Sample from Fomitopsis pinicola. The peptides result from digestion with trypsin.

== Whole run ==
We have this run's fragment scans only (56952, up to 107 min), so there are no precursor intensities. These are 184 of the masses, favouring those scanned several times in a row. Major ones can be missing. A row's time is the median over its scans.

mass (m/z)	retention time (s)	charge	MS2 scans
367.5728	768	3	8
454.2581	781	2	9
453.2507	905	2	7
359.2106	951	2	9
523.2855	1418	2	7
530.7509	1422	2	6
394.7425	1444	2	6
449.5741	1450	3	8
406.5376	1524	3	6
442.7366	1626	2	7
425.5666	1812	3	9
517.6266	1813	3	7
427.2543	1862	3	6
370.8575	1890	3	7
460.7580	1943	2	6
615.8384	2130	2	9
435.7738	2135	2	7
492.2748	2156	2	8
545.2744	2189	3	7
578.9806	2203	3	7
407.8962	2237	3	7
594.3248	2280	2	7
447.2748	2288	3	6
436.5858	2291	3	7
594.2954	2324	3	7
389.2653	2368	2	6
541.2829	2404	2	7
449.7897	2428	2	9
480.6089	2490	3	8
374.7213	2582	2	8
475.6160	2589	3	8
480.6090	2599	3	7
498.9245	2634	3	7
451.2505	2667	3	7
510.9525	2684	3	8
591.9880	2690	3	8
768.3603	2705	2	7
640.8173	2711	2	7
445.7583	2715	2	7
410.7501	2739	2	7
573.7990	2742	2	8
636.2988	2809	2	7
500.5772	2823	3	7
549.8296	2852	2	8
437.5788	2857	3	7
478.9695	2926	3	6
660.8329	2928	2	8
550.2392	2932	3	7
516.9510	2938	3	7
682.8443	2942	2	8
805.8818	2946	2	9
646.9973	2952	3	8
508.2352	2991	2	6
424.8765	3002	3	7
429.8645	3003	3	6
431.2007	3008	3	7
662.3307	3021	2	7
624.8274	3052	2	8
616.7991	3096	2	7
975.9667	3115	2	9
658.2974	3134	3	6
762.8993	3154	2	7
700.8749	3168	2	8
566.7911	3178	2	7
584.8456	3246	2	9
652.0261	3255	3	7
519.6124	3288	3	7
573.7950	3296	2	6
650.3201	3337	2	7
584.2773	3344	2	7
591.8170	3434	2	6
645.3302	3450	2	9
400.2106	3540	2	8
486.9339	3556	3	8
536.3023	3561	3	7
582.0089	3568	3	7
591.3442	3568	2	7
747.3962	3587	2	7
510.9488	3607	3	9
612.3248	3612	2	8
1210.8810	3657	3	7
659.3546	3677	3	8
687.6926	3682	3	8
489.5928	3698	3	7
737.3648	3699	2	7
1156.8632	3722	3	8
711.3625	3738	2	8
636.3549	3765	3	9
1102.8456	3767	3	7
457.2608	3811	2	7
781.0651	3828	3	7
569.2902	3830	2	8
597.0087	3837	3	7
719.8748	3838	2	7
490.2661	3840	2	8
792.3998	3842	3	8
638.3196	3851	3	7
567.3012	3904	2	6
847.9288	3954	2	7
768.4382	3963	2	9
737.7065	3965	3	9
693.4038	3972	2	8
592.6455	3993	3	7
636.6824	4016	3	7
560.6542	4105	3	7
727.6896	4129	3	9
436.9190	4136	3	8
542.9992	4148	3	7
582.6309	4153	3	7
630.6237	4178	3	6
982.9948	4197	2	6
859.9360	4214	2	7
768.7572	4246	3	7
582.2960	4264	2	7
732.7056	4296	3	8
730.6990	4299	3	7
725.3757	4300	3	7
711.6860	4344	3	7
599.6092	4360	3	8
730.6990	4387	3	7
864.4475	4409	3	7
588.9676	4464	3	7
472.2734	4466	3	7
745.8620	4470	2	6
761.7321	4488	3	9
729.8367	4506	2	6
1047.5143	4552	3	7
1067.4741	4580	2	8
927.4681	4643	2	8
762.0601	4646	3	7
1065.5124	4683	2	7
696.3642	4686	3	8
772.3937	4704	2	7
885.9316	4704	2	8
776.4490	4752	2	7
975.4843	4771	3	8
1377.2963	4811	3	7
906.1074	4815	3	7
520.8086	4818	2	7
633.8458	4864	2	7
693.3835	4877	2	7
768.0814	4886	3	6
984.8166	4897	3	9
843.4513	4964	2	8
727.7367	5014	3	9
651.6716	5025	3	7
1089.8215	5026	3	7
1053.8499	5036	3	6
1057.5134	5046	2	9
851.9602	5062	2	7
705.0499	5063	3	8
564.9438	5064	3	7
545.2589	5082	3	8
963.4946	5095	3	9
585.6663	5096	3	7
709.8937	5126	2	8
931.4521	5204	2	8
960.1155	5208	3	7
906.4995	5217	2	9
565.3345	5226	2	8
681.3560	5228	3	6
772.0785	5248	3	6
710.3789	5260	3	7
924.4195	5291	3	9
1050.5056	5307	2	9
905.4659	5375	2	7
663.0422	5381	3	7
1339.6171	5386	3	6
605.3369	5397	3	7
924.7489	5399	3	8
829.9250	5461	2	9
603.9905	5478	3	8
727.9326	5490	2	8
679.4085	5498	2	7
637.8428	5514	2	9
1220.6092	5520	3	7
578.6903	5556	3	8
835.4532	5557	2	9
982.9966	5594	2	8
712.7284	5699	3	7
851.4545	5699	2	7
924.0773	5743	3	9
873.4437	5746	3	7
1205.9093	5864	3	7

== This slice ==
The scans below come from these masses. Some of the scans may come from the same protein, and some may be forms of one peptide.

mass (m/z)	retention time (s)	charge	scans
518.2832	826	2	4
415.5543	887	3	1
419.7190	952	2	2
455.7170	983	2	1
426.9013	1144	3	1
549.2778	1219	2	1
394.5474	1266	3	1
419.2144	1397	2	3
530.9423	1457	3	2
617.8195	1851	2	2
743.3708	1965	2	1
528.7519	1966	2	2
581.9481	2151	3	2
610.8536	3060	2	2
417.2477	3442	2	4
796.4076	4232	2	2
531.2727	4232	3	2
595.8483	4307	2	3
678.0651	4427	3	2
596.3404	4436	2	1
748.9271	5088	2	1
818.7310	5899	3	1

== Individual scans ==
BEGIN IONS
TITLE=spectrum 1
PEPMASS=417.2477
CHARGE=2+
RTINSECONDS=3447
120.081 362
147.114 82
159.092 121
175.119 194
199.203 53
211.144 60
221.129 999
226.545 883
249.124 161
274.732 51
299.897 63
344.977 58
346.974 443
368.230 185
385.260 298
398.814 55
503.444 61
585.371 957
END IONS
Proposed sequence: TFSLPLR [more likely than not]
Protein: Eukaryotic translation initiation factor 3 subunit C (NIP1, S8FND6, Fomitopsis schrenkii), if the peptide is right
Peak annotations:
  120.081 immonium F
  175.119 y1
  211.144 int(LP)
  221.129 a2
  249.124 b2
  368.230 y3-NH3
  385.260 y3
  585.371 y5

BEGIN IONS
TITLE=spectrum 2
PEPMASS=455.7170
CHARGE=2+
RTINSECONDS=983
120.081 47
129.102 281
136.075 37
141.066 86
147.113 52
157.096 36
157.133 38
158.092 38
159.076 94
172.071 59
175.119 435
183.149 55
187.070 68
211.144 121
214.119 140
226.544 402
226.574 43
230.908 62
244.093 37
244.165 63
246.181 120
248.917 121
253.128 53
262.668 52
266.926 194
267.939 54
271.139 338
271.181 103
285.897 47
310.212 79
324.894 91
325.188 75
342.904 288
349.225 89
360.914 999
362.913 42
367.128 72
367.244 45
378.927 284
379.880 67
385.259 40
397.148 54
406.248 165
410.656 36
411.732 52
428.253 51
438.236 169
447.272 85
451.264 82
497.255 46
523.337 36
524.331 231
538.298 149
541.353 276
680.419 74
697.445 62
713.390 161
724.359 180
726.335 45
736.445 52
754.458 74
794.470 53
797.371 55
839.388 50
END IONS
Proposed sequence: ADGETYVR [highly likely]
Protein: Fe2OG dioxygenase domain-containing protein (FOMPIDRAFT_1119271, S8FUY4, Fomitopsis schrenkii)
Peak annotations:
  136.075 immonium Y
  158.092 y1-NH3
  159.076 a2
  175.119 y1
  187.070 b2
  244.093 b3
  538.298 y4
  724.359 y6
  839.388 y7

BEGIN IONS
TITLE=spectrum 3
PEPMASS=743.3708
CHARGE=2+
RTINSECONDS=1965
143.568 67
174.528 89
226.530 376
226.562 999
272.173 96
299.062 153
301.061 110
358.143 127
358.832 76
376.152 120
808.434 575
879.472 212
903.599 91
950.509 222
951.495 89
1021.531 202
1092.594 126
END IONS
Proposed sequence: EYTAAAAPEAPAAPR [highly likely]
Protein: Eukaryotic translation initiation factor 3 subunit C (NIP1, S8FND6, Fomitopsis schrenkii)
Peak annotations:
  272.173 y2
  376.152 b3-H2O
  808.434 y8
  879.472 y9
  950.509 y10
  1092.594 y12

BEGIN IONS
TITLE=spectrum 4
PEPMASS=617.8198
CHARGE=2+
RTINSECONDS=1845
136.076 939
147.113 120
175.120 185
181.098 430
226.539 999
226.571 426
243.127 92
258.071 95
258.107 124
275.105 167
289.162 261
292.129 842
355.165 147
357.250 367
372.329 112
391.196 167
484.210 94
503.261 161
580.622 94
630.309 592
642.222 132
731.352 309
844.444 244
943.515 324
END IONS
Proposed sequence: YQVLTPEQEK [almost certain]
Protein: Eukaryotic translation initiation factor 3 subunit C (NIP1, S8FND6, Fomitopsis schrenkii)
Peak annotations:
  136.076 immonium Y
  147.113 y1
  258.107 int(EQ)
  275.105 b2-NH3
  292.129 b2
  391.196 b3
  630.309 y5
  731.352 y6
  844.444 y7
  943.515 y8

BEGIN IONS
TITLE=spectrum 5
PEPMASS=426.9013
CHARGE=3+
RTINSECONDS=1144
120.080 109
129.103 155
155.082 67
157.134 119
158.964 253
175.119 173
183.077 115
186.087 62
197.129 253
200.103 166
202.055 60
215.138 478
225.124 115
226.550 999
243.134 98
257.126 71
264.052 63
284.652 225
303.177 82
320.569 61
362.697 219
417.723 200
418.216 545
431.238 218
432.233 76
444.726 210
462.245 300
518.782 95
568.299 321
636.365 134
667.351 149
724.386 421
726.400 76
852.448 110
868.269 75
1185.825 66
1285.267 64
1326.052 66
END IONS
Proposed sequence: ELLAQGVHQQR [almost certain]
Protein: Eukaryotic translation initiation factor 3 subunit C (NIP1, S8FND6, Fomitopsis schrenkii)
Peak annotations:
  175.119 y1
  186.087 int(QG)
  200.103 int(AQ)
  215.138 a2
  225.124 b2-H2O
  243.134 b2
  257.126 int(QQ)
  284.652 y4 2+
  303.177 y2
  362.697 y6 2+
  418.216 y7-NH3 2+
  431.238 y3
  462.245 y8 2+
  518.782 y9 2+
  568.299 y4
  724.386 y6
  852.448 y7

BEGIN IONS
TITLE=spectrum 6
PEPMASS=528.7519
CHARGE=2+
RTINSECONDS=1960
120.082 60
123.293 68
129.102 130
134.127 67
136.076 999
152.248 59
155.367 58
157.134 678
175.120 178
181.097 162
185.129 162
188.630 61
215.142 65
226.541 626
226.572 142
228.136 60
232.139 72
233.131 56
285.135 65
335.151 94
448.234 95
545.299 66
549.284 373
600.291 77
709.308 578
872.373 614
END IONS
Proposed sequence: ALYC(+57.02)TIC(+57.02)R [almost certain]
Protein: Eukaryotic translation initiation factor 3 subunit C (NIP1, S8FND6, Fomitopsis schrenkii)
Peak annotations:
  136.076 immonium Y
  157.134 a2
  175.120 y1
  185.129 b2
  335.151 y2
  448.234 y3
  549.284 y4
  709.308 y5
  872.373 y6

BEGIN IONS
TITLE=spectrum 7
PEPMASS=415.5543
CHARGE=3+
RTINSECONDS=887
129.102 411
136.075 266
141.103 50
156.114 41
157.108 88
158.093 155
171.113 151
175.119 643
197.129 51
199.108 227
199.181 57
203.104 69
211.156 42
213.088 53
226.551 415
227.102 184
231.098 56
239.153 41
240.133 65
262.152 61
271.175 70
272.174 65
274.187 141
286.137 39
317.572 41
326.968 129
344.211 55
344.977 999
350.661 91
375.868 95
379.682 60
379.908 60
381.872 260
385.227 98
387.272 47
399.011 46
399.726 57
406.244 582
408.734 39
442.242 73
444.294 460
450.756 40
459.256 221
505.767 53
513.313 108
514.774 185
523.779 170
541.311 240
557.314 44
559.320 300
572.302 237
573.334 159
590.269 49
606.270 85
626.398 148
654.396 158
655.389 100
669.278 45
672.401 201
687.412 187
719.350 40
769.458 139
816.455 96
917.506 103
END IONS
Proposed sequence: TPETEKDGIVR [almost certain]
Protein: Eukaryotic translation initiation factor 3 subunit C (NIP1, S8FND6, Fomitopsis schrenkii)
Peak annotations:
  157.108 y1-H2O
  158.093 y1-NH3
  171.113 a2
  175.119 y1
  199.108 b2
  274.187 y2
  344.211 y6 2+
  381.872 y10 3+
  387.272 y3
  399.726 y7-H2O 2+
  408.734 y7 2+
  444.294 y4
  459.256 y8 2+
  514.774 y9-H2O 2+
  523.779 y9 2+
  541.311 y5-H2O
  559.320 y5
  572.302 y10 2+
  687.412 y6
  816.455 y7
  917.506 y8

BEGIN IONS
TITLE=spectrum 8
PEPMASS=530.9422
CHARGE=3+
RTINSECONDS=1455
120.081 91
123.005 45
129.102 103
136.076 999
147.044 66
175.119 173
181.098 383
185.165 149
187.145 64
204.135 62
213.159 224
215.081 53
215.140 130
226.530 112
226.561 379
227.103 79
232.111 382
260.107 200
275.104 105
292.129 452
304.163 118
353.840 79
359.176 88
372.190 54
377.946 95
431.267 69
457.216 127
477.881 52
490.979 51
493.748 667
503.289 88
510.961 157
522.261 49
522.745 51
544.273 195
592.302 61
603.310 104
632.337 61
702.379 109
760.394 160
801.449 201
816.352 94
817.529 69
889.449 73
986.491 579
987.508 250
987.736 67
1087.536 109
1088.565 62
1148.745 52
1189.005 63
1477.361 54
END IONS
Against scan 4, the neutral mass is about 356.18 Da heavier. The peaks in common include scan 4's b2. Moved by the same mass: scan 4's y1 to 503.289 (y4 here), y5 to 986.491 (y8 here), y6 to 1087.536 (y9 here).
Proposed sequence: YQVLTPEQEKAER [almost certain]
Protein: Eukaryotic translation initiation factor 3 subunit C (NIP1, S8FND6, Fomitopsis schrenkii)
Peak annotations:
  136.076 immonium Y
  175.119 y1
  185.165 int(VL-CO)
  187.145 int(LT-CO)
  213.159 int(VL)
  215.140 int(LT)
  227.103 int(PE)
  275.104 b2-NH3
  292.129 b2
  304.163 y2
  372.190 y6-NH3 2+
  493.748 y8 2+
  503.289 y4
  544.273 y9 2+
  592.302 y10-NH3 2+
  632.337 y5
  702.379 b6
  760.394 y6
  986.491 y8
  1087.536 y9

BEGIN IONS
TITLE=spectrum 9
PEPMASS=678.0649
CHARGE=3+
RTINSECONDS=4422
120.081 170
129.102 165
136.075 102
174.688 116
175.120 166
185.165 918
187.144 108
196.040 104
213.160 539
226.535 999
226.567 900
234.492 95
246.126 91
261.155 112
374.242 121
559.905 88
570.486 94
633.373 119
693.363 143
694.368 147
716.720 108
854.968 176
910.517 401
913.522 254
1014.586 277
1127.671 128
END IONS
Proposed sequence: unidentified

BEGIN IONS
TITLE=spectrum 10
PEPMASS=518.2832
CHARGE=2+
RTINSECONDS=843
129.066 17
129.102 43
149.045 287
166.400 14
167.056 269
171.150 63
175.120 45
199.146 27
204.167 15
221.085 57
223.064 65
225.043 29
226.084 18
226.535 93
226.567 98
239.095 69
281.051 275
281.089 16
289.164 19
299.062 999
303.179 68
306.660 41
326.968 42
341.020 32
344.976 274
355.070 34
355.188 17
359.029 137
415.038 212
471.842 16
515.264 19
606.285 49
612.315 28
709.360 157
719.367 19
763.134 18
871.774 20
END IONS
Proposed sequence: VVQPPPDQR [highly likely]
Protein: Fe2OG dioxygenase domain-containing protein (FOMPIDRAFT_1119271, S8FUY4, Fomitopsis schrenkii)
Peak annotations:
  171.150 a2
  175.120 y1
  199.146 b2
  303.179 y2
  306.660 y5 2+
  355.188 y6 2+
  515.264 y4
  612.315 y5
  709.360 y6

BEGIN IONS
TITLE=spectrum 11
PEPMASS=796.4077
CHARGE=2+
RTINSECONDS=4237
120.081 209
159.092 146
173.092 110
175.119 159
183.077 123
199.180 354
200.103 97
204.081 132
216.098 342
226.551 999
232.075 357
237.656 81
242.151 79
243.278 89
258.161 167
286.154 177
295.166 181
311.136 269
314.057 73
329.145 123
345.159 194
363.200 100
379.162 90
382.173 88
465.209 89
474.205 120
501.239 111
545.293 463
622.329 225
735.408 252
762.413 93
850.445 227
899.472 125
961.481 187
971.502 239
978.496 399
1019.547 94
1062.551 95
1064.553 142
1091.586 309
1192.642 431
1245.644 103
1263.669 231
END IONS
Proposed sequence: EAQATLQDIFATQR [almost certain]
Protein: Eukaryotic translation initiation factor 3 subunit C (NIP1, S8FND6, Fomitopsis schrenkii)
Peak annotations:
  120.081 immonium F
  173.092 a2
  175.119 y1
  183.077 b2-H2O
  200.103 int(AQ)
  242.151 int(LQ)
  286.154 y2-NH3
  311.136 b3-H2O
  329.145 b3
  382.173 b4-H2O
  501.239 b5
  622.329 y5
  735.408 y6
  850.445 y7
  961.481 y8-NH3
  978.496 y8
  1091.586 y9
  1192.642 y10
  1245.644 y11-H2O
  1263.669 y11

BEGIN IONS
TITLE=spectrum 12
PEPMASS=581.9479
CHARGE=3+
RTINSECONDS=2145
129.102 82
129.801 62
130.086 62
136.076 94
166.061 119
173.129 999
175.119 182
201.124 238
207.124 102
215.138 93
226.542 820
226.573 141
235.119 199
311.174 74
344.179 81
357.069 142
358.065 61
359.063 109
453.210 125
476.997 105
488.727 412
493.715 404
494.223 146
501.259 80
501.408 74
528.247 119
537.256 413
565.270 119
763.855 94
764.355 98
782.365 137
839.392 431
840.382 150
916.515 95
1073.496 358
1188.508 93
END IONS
Proposed sequence: SLQNIDPHGTEYVDR [almost certain]
Protein: Eukaryotic translation initiation factor 3 subunit C (NIP1, S8FND6, Fomitopsis schrenkii)
Peak annotations:
  136.076 immonium Y
  173.129 a2
  175.119 y1
  201.124 b2
  207.124 int(PH-CO)
  235.119 int(PH)
  311.174 b3-H2O
  488.727 y8 2+
  528.247 y9-H2O 2+
  537.256 y9 2+
  763.855 y13-NH3 2+
  764.355 y6-H2O
  782.365 y6
  839.392 y7
  1073.496 y9
  1188.508 y10

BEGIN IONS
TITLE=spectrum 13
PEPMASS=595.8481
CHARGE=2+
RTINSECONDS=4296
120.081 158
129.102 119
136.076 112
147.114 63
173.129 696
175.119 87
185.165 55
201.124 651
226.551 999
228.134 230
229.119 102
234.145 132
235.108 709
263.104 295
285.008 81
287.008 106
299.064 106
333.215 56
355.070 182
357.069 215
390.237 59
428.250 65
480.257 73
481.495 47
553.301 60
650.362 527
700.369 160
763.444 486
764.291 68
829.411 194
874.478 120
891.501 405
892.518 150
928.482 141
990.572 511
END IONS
Proposed sequence: TVVQLGLSAFR [almost certain]
Protein: Eukaryotic translation initiation factor 3 subunit C (NIP1, S8FND6, Fomitopsis schrenkii)
Peak annotations:
  120.081 immonium F
  173.129 a2
  175.119 y1
  201.124 b2
  228.134 int(VQ)
  428.250 b4
  480.257 y4
  650.362 y6
  763.444 y7
  874.478 y8-NH3
  891.501 y8
  990.572 y9
Probable second peptide in the scan: DFVEFYGVSK [z=2] - y1 147.114, y2 234.145, b2 263.104, y3 333.215, y4 390.237, y5 553.301, y6 700.369, y7 829.411, y8 928.482

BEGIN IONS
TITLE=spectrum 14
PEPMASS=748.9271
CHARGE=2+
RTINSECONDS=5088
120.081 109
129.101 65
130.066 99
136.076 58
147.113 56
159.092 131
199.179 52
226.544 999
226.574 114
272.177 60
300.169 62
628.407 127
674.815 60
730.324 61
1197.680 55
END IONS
Proposed sequence: WLLNDGAVPLTGIK [about even]
Protein: Phosphoglycerate mutase-like protein (DAEQUDRAFT_745340, A0A165Q7F8, Daedalea quercina), if the peptide is right
Peak annotations:
  129.101 y1-H2O
  147.113 y1
  159.092 immonium W
  272.177 a2
  300.169 b2
  628.407 y6
  1197.680 y12

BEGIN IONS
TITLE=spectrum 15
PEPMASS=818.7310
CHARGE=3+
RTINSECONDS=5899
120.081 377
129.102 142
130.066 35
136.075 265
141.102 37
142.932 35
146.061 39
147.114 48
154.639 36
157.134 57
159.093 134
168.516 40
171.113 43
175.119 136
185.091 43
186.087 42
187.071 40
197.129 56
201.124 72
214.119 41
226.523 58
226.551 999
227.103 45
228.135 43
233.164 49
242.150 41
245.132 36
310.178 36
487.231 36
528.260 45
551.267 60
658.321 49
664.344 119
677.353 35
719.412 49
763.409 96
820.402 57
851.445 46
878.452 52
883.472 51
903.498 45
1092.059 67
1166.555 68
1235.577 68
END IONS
Proposed sequence: HIDNALVVNAGDAMDFLSGGFYK [highly likely]
Protein: Fe2OG dioxygenase domain-containing protein (FOMPIDRAFT_1119271, S8FUY4, Fomitopsis schrenkii)
Peak annotations:
  120.081 immonium F
  129.102 y1-H2O
  136.075 immonium Y
  147.114 y1
  310.178 y2
  551.267 b5
  658.321 y6
  664.344 b6
  763.409 b7
  1235.577 y11

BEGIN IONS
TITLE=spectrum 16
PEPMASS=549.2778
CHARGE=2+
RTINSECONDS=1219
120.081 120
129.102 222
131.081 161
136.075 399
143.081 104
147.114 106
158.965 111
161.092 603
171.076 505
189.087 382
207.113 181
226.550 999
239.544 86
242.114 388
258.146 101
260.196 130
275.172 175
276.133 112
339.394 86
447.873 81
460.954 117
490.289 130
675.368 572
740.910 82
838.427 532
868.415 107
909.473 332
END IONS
Proposed sequence: TSAYGQTELK [almost certain]
Protein: Fe2OG dioxygenase domain-containing protein (FOMPIDRAFT_1119271, S8FUY4, Fomitopsis schrenkii)
Peak annotations:
  129.102 y1-H2O
  136.075 immonium Y
  147.114 y1
  161.092 a2
  171.076 b2-H2O
  189.087 b2
  242.114 b3-H2O
  260.196 y2
  490.289 y4
  675.368 y6
  838.427 y7
  909.473 y8

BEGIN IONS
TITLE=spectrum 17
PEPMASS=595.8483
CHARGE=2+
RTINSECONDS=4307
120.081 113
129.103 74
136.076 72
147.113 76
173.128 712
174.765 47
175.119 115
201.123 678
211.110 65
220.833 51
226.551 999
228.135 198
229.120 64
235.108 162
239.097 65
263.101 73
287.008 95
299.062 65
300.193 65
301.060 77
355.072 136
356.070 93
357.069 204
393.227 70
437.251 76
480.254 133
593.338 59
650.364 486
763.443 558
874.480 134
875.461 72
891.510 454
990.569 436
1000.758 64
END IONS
The same precursor as scan 13 and at about the same time. Recurring here: that scan's b2, y1, y4, y6, y7, y8 and y9.
Proposed sequence: TVVQLGLSAFR [almost certain]
Protein: Eukaryotic translation initiation factor 3 subunit C (NIP1, S8FND6, Fomitopsis schrenkii)
Peak annotations:
  120.081 immonium F
  173.128 a2
  175.119 y1
  201.123 b2
  228.135 int(VQ)
  300.193 b3
  393.227 y3
  437.251 y8-H2O 2+
  480.254 y4
  593.338 y5
  650.364 y6
  763.443 y7
  874.480 y8-NH3
  891.510 y8
  990.569 y9

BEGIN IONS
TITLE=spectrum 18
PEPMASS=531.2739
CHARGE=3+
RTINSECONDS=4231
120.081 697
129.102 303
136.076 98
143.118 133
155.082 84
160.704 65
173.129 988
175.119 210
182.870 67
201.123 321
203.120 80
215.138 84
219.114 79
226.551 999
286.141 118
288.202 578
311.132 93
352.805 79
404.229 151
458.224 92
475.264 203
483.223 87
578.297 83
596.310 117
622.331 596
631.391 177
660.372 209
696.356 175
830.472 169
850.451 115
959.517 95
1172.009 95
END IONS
The same neutral mass as scan 11, in a different charge state and at about the same time. Shared peaks include that scan's y1, y5 and y7.
Proposed sequence: EAQATLQDIFATQR [highly likely]
Protein: Eukaryotic translation initiation factor 3 subunit C (NIP1, S8FND6, Fomitopsis schrenkii)
Peak annotations:
  120.081 immonium F
  175.119 y1
  311.132 b3-H2O
  404.229 y3
  458.224 int(TLQD)
  475.264 y4
  483.223 b5-H2O
  596.310 b6-H2O
  622.331 y5
  696.356 y12 2+
  850.451 y7

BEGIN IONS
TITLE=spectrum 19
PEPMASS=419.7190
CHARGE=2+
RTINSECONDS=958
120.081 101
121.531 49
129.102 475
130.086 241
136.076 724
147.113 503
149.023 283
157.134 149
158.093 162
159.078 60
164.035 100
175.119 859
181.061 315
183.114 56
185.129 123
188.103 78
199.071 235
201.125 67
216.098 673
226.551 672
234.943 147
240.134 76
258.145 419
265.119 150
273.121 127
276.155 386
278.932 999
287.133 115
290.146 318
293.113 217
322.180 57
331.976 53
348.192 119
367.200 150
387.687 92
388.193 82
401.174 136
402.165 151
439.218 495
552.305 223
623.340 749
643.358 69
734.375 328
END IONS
Proposed sequence: SQALYEK [almost certain]
Protein: Eukaryotic translation initiation factor 3 subunit C (NIP1, S8FND6, Fomitopsis schrenkii)
Peak annotations:
  129.102 y1-H2O
  130.086 y1-NH3
  136.076 immonium Y
  147.113 y1
  157.134 int(AL-CO)
  185.129 int(AL)
  188.103 a2
  199.071 b2-NH3
  216.098 b2
  258.145 y2-H2O
  265.119 int(YE-CO)
  276.155 y2
  287.133 b3
  293.113 int(YE)
  348.192 int(ALY)
  367.200 y6-H2O 2+
  439.218 y3
  552.305 y4
  623.340 y5
  734.375 y6-NH3

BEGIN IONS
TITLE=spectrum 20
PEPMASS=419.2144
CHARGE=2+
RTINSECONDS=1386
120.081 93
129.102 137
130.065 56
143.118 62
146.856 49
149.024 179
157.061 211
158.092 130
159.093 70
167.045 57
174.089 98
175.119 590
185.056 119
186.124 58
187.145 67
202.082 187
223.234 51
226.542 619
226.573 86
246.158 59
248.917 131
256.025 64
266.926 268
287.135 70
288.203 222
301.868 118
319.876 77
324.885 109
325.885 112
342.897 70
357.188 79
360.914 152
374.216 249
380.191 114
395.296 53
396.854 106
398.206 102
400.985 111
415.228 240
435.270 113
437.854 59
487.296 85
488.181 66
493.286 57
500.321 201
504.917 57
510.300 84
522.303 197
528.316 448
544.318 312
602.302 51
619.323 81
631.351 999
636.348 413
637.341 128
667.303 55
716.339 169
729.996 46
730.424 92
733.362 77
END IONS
Proposed sequence: SNNSFLR [almost certain]
Protein: Eukaryotic translation initiation factor 3 subunit C (NIP1, S8FND6, Fomitopsis schrenkii)
Peak annotations:
  120.081 immonium F
  158.092 y1-NH3
  174.089 a2
  175.119 y1
  185.056 b2-NH3
  202.082 b2
  288.203 y2
  435.270 y3
  522.303 y4
  619.323 y5-NH3
  636.348 y5
  733.362 y6-NH3

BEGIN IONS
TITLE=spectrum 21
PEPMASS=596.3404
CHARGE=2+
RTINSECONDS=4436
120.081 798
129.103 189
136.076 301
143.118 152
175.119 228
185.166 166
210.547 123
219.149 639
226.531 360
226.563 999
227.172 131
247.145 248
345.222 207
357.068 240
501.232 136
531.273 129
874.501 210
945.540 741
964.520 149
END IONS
Proposed sequence: FVASTLLDAVR [highly likely]
Protein: Zn(2)-C6 fungal-type domain-containing protein (FOMPIDRAFT_1031471, S8E4X6, Fomitopsis schrenkii)
Peak annotations:
  120.081 immonium F
  175.119 y1
  219.149 a2
  247.145 b2
  345.222 y3
  874.501 y8
  945.540 y9

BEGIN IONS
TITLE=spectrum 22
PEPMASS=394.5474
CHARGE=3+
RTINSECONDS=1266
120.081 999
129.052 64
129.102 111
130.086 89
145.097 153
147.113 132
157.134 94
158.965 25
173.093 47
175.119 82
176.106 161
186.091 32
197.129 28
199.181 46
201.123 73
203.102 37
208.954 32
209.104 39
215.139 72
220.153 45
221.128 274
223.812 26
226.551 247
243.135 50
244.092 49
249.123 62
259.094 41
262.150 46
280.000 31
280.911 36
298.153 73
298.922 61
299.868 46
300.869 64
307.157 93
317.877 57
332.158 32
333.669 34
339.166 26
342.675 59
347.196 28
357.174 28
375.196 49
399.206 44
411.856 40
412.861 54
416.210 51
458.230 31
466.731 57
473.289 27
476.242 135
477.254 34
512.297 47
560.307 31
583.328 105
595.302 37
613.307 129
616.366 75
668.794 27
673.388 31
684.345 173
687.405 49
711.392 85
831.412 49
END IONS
Proposed sequence: LEEVQALHSR [highly likely]
Protein: Zn(2)-C6 fungal-type domain-containing protein (FOMPIDRAFT_1031471, S8E4X6, Fomitopsis schrenkii)
Peak annotations:
  175.119 y1
  215.139 a2
  243.135 b2
  262.150 y2
  347.196 y6-H2O 2+
  399.206 y3
  512.297 y4
  583.328 y5
  711.392 y6

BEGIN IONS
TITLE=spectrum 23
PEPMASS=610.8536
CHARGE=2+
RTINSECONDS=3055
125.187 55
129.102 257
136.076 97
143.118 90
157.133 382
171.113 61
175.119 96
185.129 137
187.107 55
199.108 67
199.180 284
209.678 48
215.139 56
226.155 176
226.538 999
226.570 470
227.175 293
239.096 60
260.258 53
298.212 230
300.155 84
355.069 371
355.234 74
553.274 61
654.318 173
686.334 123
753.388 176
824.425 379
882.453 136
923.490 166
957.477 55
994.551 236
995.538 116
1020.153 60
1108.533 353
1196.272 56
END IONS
Proposed sequence: LLAVAVTSYQR [almost certain]
Protein: Eukaryotic translation initiation factor 3 subunit C (NIP1, S8FND6, Fomitopsis schrenkii)
Peak annotations:
  136.076 immonium Y
  175.119 y1
  199.180 a2
  227.175 b2
  298.212 b3
  355.234 int(LAVA)
  553.274 y4
  654.318 y5
  753.388 y6
  824.425 y7
  923.490 y8

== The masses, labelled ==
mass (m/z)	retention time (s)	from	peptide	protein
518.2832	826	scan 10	VVQPPPDQR	Fe2OG dioxygenase domain-containing protein (S8FUY4)
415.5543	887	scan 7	TPETEKDGIVR	NIP1
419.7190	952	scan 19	SQALYEK	NIP1
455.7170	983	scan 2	ADGETYVR	Fe2OG dioxygenase domain-containing protein (S8FUY4)
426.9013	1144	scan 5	ELLAQGVHQQR	NIP1
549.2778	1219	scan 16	TSAYGQTELK	Fe2OG dioxygenase domain-containing protein (S8FUY4)
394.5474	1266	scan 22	LEEVQALHSR	Zn(2)-C6 fungal-type domain-containing protein (S8E4X6)
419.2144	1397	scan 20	SNNSFLR	NIP1
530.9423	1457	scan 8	YQVLTPEQEKAER	NIP1
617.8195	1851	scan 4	YQVLTPEQEK	NIP1
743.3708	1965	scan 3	EYTAAAAPEAPAAPR	NIP1
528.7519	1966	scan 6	ALYC(+57.02)TIC(+57.02)R	NIP1
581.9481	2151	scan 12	SLQNIDPHGTEYVDR	NIP1
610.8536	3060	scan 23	LLAVAVTSYQR	NIP1
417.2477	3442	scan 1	TFSLPLR (uncertain)	NIP1, if the peptide is right
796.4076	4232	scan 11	EAQATLQDIFATQR	NIP1
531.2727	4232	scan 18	EAQATLQDIFATQR	NIP1
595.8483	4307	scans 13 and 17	TVVQLGLSAFR	NIP1
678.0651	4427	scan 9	unassigned	-
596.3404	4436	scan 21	FVASTLLDAVR	Zn(2)-C6 fungal-type domain-containing protein (S8E4X6)
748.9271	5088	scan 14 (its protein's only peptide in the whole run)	WLLNDGAVPLTGIK (uncertain)	Phosphoglycerate mutase-like protein (A0A165Q7F8), if the peptide is right (rests on one peptide)
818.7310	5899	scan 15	HIDNALVVNAGDAMDFLSGGFYK	Fe2OG dioxygenase domain-containing protein (S8FUY4)

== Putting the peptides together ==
- Scans 2, 10, 15 and 16: 4 peptides of Fe2OG dioxygenase domain-containing protein (FOMPIDRAFT_1119271, S8FUY4, Fomitopsis schrenkii). These scans cover residues 184-191, 245-267, 273-281 and 334-343 of its 363 residues.
- Scans 3, 4, 5, 6, 7, 8, 11, 12, 13, 17, 18, 19, 20 and 23: 12 peptides of Eukaryotic translation initiation factor 3 subunit C (NIP1, S8FND6, Fomitopsis schrenkii). These scans cover residues 194-208, 272-282, 345-355, 374-388, 394-408, 472-478, 525-535, 541-554 and 557-580 of its 852 residues. Scan 1 may belong here too.
- Scans 21 and 22: 2 peptides of Zn(2)-C6 fungal-type domain-containing protein (FOMPIDRAFT_1031471, S8E4X6, Fomitopsis schrenkii). These scans cover residues 476-485 and 617-627 of its 678 residues.